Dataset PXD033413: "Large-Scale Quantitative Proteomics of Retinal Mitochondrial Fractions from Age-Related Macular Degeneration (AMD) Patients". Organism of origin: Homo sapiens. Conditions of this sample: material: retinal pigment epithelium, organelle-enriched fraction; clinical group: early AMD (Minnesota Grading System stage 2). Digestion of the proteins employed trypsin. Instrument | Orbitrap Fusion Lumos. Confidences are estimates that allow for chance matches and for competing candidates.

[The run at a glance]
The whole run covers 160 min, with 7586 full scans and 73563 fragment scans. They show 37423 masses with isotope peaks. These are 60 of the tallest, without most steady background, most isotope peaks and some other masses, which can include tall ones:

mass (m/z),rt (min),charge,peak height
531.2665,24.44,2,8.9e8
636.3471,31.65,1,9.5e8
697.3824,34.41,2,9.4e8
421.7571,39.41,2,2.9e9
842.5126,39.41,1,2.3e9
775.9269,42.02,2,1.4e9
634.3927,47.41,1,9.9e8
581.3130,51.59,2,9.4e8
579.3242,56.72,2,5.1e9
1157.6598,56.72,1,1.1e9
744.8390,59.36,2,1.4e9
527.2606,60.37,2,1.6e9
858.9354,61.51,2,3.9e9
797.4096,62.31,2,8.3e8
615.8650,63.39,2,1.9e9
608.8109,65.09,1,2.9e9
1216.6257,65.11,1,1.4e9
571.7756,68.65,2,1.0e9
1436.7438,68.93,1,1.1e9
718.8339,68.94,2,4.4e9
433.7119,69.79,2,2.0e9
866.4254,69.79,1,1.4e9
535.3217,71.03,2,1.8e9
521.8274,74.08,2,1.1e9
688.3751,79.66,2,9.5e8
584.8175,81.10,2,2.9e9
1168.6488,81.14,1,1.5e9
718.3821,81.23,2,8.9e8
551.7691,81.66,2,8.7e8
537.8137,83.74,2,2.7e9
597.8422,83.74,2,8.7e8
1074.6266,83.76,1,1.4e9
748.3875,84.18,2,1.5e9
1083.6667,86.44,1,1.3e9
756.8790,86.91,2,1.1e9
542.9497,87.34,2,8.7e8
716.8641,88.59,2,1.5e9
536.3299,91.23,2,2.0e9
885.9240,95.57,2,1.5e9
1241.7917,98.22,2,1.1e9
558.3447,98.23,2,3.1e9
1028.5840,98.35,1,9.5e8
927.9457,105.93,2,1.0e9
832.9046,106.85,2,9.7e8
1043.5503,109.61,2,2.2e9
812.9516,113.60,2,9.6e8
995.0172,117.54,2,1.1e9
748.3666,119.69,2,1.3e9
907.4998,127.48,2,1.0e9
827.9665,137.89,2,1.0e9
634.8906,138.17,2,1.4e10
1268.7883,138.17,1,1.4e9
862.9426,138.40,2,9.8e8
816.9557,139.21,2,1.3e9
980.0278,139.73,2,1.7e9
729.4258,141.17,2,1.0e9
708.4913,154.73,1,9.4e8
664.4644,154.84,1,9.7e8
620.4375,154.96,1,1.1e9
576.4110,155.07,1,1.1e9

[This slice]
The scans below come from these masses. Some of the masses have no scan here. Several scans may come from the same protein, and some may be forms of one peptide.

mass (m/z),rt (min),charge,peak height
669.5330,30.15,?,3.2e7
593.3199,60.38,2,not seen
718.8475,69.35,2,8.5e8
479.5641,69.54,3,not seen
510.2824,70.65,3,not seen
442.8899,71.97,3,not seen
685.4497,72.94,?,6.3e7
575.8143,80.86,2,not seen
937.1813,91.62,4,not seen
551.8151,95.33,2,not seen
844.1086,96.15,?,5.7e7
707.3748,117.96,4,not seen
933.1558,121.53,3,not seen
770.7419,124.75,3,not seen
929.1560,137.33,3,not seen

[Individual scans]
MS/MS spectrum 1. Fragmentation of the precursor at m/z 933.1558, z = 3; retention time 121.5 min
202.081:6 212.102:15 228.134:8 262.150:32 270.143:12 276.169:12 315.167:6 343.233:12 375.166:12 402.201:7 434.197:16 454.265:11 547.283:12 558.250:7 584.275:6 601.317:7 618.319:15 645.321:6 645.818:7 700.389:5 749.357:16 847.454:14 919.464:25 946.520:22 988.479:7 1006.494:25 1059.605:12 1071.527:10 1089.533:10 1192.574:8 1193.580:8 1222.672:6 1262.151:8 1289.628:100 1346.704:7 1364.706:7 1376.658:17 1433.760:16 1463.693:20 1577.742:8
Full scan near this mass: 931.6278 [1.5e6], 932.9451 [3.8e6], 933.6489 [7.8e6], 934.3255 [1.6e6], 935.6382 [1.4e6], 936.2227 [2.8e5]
Candidate peptides:
- FKPSYVHSFGLTPNYIVFVET[+27.9949]PVK [possible, 40%]
Source protein: Retinoid isomerohydrolase (RPE65, Q16518), if the peptide is right
Assignments: 276.169 is b2, 343.233 is y3, 375.166 is int PNY, 454.265 is y4-H2O, 547.283 is b9^2, 601.317 is y5, 700.389 is y6, 847.454 is y7, 946.520 is y8, 1059.605 is y9, 1222.672 is y10, 1346.704 is b12-H2O, 1364.706 is b12, 1433.760 is y12

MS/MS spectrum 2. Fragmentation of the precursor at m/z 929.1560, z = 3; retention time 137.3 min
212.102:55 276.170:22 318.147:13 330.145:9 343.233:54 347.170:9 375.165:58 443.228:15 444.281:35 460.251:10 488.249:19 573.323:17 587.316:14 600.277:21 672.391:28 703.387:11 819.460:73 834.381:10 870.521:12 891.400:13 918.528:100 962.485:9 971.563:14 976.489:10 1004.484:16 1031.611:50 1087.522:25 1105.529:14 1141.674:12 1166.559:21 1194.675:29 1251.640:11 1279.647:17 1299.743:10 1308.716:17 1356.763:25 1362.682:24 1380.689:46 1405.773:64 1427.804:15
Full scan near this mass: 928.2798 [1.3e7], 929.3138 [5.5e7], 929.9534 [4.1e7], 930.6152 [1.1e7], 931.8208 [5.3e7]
Candidate peptides:
- FKPSYVH[+15.9949]SFGLTPNYIVFVETPVK [possible, 50%]
- FKP[+15.9949]SYVHSFGLTPNYIVFVETPVK [unlikely, 20%]
These differ only in where the modification sits.
Source protein: Retinoid isomerohydrolase (RPE65, Q16518), if the peptide is right
Assignments, taking the likeliest candidate: 212.102 is int PN, 276.170 is b2, 343.233 is y3, 375.165 is int PNY, 443.228 is b4-NH3, 444.281 is y4, 460.251 is b4, 488.249 is int PNYI, 573.323 is y5, 587.316 is int PNYIV, 600.277 is int PSYVH[+15.9949], 672.391 is y6, 703.387 is y12^2, 819.460 is y7, 918.528 is y8, 1031.611 is y9, 1166.559 is b10, 1194.675 is y10, 1279.647 is b11, 1308.716 is y11, 1362.682 is b12-H2O, 1380.689 is b12, 1405.773 is y12

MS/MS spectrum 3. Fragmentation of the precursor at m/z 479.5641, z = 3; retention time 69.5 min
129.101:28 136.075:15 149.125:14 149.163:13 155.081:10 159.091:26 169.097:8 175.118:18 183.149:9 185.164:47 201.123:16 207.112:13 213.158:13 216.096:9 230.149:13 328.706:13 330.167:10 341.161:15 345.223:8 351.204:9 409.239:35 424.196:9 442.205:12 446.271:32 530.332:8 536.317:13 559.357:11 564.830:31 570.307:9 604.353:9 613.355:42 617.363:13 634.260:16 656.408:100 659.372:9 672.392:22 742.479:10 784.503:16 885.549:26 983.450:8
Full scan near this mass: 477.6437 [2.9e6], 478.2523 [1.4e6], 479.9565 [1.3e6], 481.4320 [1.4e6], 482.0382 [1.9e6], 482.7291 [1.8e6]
Candidate peptides:
- SEIVVQFPC[+57.0215]SDR [probable, 90%]
Source protein: Retinoid isomerohydrolase (RPE65, Q16518)
Assignments: 175.118 is y1, 330.167 is b3, 634.260 is y5
Probable second peptide in the scan: LVPGWTKPITIGR, charge 3, m/z 479.96; its peaks: 213.158 is b2, 345.223 is y3, 446.271 is y4, 559.357 is y5, 656.408 is y6, 784.503 is y7, 885.549 is y8

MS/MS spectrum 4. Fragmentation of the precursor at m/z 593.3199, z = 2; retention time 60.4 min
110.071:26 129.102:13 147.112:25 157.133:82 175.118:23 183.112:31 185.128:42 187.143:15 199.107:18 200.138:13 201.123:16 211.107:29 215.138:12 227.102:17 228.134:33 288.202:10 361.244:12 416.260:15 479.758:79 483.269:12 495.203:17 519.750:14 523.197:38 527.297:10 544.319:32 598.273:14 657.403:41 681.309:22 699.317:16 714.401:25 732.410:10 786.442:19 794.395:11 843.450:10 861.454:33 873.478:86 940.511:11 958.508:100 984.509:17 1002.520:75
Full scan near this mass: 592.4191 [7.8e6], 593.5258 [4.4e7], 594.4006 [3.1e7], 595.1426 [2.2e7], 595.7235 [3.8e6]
Candidate peptides:
- INPET[+27.9949]LETIK [probable, 85%]
Source protein: Retinoid isomerohydrolase (RPE65, Q16518)
Assignments: 129.102 is y1-H2O, 147.112 is y1, 200.138 is a2, 211.107 is b2-NH3, 228.134 is b2, 361.244 is y3, 479.758 is y8^2, 598.273 is int PET[+27.9949]LE, 699.317 is int PET[+27.9949]LET, 714.401 is y6-H2O, 732.410 is y6, 843.450 is y7-H2O, 861.454 is y7, 958.508 is y8

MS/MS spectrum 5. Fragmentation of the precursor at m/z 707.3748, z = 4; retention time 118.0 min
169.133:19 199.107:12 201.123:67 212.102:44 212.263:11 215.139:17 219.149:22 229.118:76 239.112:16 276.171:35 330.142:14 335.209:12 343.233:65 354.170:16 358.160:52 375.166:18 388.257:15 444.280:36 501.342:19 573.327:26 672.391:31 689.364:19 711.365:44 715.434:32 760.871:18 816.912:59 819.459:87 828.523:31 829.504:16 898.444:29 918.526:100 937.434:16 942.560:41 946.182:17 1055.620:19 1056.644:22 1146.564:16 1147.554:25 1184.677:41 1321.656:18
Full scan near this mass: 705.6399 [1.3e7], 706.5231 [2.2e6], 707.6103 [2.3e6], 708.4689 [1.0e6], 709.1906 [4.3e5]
Candidate peptides:
- FKPSYVH[+57.0215]SFGLTPNYIVFVETPVK [unlikely, 35%]
Source protein: Retinoid isomerohydrolase (RPE65, Q16518), if the peptide is right
Assignments: 199.107 is int TP, 201.123 is int VE-CO, 212.102 is int PN, 215.139 is int LT, 229.118 is int VE, 276.171 is b2, 343.233 is y3, 375.166 is int PNY, 444.280 is y4, 573.327 is y5, 672.391 is y6, 711.365 is b12^2, 816.912 is b14^2, 819.459 is y7, 898.444 is b15^2, 918.526 is y8

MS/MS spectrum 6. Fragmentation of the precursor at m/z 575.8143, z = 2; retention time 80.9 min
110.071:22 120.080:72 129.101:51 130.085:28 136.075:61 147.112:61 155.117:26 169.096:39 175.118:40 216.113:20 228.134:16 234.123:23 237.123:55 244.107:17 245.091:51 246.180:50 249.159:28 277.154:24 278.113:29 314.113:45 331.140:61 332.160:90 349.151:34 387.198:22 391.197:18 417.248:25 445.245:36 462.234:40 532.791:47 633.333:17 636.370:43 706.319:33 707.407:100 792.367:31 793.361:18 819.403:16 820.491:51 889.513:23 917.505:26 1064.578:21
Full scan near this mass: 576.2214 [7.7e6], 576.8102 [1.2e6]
Candidate peptides:
- NFS[-18.0106]IAYNIVK [probable, 90%]
Source protein: Retinoid isomerohydrolase (RPE65, Q16518)
Assignments: 120.080 is imm. F, 129.101 is y1-H2O, 130.085 is y1-NH3, 136.075 is imm. Y, 147.112 is y1, 228.134 is int NI, 234.123 is a2, 244.107 is b2-H2O, 245.091 is b2-NH3, 246.180 is y2, 278.113 is int YN, 314.113 is b3-NH3, 331.140 is b3, 349.151 is int AYN, 391.197 is int YNI, 462.234 is int IAYN, 636.370 is y5, 707.407 is y6, 792.367 is b7, 820.491 is y7, 889.513 is y8

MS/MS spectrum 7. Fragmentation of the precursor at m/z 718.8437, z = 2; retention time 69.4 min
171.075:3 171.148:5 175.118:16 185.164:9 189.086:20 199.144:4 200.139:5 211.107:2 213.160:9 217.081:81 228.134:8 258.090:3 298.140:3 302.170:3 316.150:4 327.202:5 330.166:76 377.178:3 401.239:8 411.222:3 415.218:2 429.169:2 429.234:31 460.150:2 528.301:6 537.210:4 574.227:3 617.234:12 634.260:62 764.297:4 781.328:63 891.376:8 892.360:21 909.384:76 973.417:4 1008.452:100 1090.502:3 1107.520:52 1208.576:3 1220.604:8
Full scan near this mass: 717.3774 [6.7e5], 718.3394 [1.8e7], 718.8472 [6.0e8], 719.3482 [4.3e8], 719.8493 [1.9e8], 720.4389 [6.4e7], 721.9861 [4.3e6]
Same neutral mass as scan 3, in a different charge state and at about the same time. Recurring here: scan 3's b3, y1 and y5.
Candidate peptides:
- SEIVVQFPC[+57.0215]SDR [confident, 99%]
Source protein: Retinoid isomerohydrolase (RPE65, Q16518)
Assignments: 171.148 is int VV-CO, 175.118 is y1, 185.164 is int IV-CO, 189.086 is a2, 199.144 is int VV, 200.139 is int VQ-CO, 213.160 is int IV, 217.081 is b2, 228.134 is int VQ, 258.090 is int PC[+57.0215], 302.170 is a3, 327.202 is int VVQ, 330.166 is b3, 377.178 is y3, 401.239 is a4, 411.222 is b4-H2O, 429.234 is b4, 460.150 is int PC[+57.0215]SD, 528.301 is b5, 537.210 is y4, 617.234 is y5-NH3, 634.260 is y5, 764.297 is y6-NH3, 781.328 is y6, 891.376 is y7-H2O, 892.360 is y7-NH3, 909.384 is y7, 1008.452 is y8, 1090.502 is y9-NH3, 1107.520 is y9, 1220.604 is y10

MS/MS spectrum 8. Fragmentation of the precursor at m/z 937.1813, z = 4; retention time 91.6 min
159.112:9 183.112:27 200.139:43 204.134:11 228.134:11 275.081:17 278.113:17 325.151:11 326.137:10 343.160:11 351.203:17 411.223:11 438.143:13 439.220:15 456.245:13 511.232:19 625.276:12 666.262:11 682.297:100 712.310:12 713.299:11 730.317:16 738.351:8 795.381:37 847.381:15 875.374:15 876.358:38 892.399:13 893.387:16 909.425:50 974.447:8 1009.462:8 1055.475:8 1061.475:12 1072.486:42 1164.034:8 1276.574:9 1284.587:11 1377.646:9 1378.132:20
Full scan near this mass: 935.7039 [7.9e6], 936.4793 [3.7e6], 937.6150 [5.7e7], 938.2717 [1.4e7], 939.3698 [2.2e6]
Candidate peptides:
- QVDLC[+57.0215]NYVSVNGATAHPHIEND[-18.0106]GTVYNIGNC[+57.0215]FGK [unlikely, 20%]
- QVDLC[+57.0215]NYVSVNGATAHPHIENDGT[-18.0106]VYNIGNC[+57.0215]FGK [unlikely, 5%]
- QVDLC[+57.0215]NYVSVNGAT[-18.0106]AHPHIENDGTVYNIGNC[+57.0215]FGK [unlikely, 5%]
These differ only in where the modification sits.
Source protein: Retinoid isomerohydrolase (RPE65, Q16518), if the peptide is right
Assignments, taking the likeliest candidate: 200.139 is a2, 204.134 is y2, 228.134 is b2, 275.081 is int C[+57.0215]N, 278.113 is int NY, 325.151 is b3-H2O, 326.137 is b3-NH3, 343.160 is b3, 351.203 is y3, 438.143 is int C[+57.0215]NY, 439.220 is b4-NH3, 456.245 is b4, 511.232 is y4, 625.276 is y5, 682.297 is y6, 712.310 is b6-H2O, 730.317 is b6, 795.381 is y7, 875.374 is b7-H2O, 876.358 is b7-NH3, 892.399 is y8-NH3, 893.387 is b7, 909.425 is y8, 974.447 is b8-H2O, 1061.475 is b9-H2O, 1072.486 is y9, 1284.587 is y24^2, 1377.646 is y26^2

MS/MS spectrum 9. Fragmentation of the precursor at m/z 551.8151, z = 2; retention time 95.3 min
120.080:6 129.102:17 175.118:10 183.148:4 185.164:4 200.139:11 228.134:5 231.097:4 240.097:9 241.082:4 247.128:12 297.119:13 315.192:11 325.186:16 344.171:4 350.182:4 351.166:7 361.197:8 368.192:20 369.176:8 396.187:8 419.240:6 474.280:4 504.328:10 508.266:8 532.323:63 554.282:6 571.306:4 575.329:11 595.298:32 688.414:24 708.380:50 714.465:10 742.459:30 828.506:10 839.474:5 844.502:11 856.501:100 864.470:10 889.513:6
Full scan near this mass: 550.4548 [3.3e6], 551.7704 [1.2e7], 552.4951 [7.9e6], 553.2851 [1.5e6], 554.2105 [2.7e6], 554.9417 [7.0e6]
Candidate peptides:
- RYVLPLNID [confident, 98%]
Source protein: Retinoid isomerohydrolase (RPE65, Q16518)
Assignments: 200.139 is int LN-CO, 228.134 is int LN, 247.128 is y2, 315.192 is b5^2, 325.186 is int PLN, 419.240 is b3, 504.328 is a4, 532.323 is b4, 554.282 is y5-NH3, 571.306 is y5, 714.465 is a6, 742.459 is b6, 828.506 is a7, 839.474 is b7-NH3, 856.501 is b7

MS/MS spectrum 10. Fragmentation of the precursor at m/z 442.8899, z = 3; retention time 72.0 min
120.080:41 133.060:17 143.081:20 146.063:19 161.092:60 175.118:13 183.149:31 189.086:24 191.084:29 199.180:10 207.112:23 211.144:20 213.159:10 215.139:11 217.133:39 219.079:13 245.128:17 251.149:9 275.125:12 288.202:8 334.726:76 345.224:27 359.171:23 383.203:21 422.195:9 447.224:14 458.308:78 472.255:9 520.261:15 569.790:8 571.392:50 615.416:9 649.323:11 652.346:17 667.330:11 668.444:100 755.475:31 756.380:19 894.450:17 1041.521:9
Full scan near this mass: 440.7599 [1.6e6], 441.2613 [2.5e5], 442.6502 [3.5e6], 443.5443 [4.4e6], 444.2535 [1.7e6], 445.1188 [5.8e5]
Candidate peptides:
- TSPFNLFHHIN [confident, 99%]
Source protein: Retinoid isomerohydrolase (RPE65, Q16518)
Assignments: 120.080 is imm. F, 133.060 is y1, 161.092 is a2, 189.086 is b2, 359.171 is int PFN, 383.203 is y3, 422.195 is int FHH, 472.255 is int PFNL, 520.261 is y4, 569.790 is y9^2, 667.330 is y5, 756.380 is int PFNLFH, 894.450 is y7, 1041.521 is y8

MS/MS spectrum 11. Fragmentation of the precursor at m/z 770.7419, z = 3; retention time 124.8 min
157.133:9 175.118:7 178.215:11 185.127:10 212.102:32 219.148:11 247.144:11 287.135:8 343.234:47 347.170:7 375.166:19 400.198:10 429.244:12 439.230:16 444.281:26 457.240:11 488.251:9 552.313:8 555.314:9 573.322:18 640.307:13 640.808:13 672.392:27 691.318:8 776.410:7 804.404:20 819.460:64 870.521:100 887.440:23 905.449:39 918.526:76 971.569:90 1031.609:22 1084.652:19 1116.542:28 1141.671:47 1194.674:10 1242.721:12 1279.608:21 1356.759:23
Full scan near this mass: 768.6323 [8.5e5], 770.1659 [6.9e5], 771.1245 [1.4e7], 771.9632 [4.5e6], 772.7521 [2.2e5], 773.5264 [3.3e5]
Candidate peptides:
- YVHSFGLTPNYIVFVETPVK [confident, 99%]
Source protein: Retinoid isomerohydrolase (RPE65, Q16518)
Assignments: 212.102 is int PN, 219.148 is int VF-CO, 247.144 is int VF, 343.234 is y3, 375.166 is int PNY, 400.198 is b3, 444.281 is y4, 488.251 is int PNYI, 555.314 is y5-H2O, 573.322 is y5, 640.307 is b11^2, 640.808 is b11^2 isotope, 672.392 is y6, 691.318 is b6, 776.410 is a7, 804.404 is b7, 819.460 is y7, 887.440 is b8-H2O, 905.449 is b8, 918.526 is y8, 1031.609 is y9, 1116.542 is b10, 1194.674 is y10, 1279.608 is b11

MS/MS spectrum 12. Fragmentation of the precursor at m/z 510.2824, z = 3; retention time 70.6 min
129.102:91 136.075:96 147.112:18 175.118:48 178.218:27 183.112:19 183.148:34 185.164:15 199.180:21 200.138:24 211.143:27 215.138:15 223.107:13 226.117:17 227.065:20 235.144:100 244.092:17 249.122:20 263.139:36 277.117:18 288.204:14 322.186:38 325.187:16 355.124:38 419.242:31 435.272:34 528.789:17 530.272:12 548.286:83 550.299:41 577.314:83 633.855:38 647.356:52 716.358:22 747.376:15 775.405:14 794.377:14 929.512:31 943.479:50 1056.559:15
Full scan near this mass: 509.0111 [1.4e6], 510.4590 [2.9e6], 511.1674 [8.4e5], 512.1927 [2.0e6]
Candidate peptides:
- YVLPLNIDKAD[-18.0106]TGK [unlikely, 15%]
- YVLPLNID[-18.0106]KADTGK [unlikely, 15%]
- YVLPLNIDKADT[-18.0106]GK [unlikely, 5%]
These differ only in where the modification sits.
Source protein: Retinoid isomerohydrolase (RPE65, Q16518), if the peptide is right
Assignments, taking the likeliest candidate: 129.102 is y1-H2O, 136.075 is imm. Y, 147.112 is y1, 235.144 is a2, 263.139 is b2, 325.187 is int PLN, 528.789 is y10^2, 577.314 is y11^2, 633.855 is y12^2, 716.358 is y7, 943.479 is y9, 1056.559 is y10

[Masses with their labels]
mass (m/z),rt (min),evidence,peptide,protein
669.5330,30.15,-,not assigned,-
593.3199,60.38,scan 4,INPET[+27.9949]LETIK,RPE65
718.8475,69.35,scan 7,SEIVVQFPC[+57.0215]SDR,RPE65
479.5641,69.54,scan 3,SEIVVQFPC[+57.0215]SDR,RPE65
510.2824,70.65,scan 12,YVLPLNIDKAD[-18.0106]TGK (only a guess),"RPE65, if the peptide is right"
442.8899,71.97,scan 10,TSPFNLFHHIN,RPE65
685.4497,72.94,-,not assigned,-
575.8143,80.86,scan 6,NFS[-18.0106]IAYNIVK,RPE65
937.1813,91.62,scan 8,QVDLC[+57.0215]NYVSVNGATAHPHIEND[-18.0106]GTVYNIGNC[+57.0215]FGK (only a guess),"RPE65, if the peptide is right"
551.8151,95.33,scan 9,RYVLPLNID,RPE65
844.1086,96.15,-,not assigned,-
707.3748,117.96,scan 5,FKPSYVH[+57.0215]SFGLTPNYIVFVETPVK (only a guess),"RPE65, if the peptide is right"
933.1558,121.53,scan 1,FKPSYVHSFGLTPNYIVFVET[+27.9949]PVK (only a guess),"RPE65, if the peptide is right"
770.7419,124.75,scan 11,YVHSFGLTPNYIVFVETPVK,RPE65
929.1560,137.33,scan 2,FKPSYVH[+15.9949]SFGLTPNYIVFVETPVK (uncertain),"RPE65, if the peptide is right"

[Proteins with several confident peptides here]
- Scans 3, 4, 6, 7, 9, 10 and 11: 6 peptides of Retinoid isomerohydrolase (RPE65, Q16518). These scans cover residues 155-164, 199-208, 223-234, 239-258, 306-316 and 367-375 of its 533 residues. Scans 1, 2, 5, 8 and 12 may belong here too.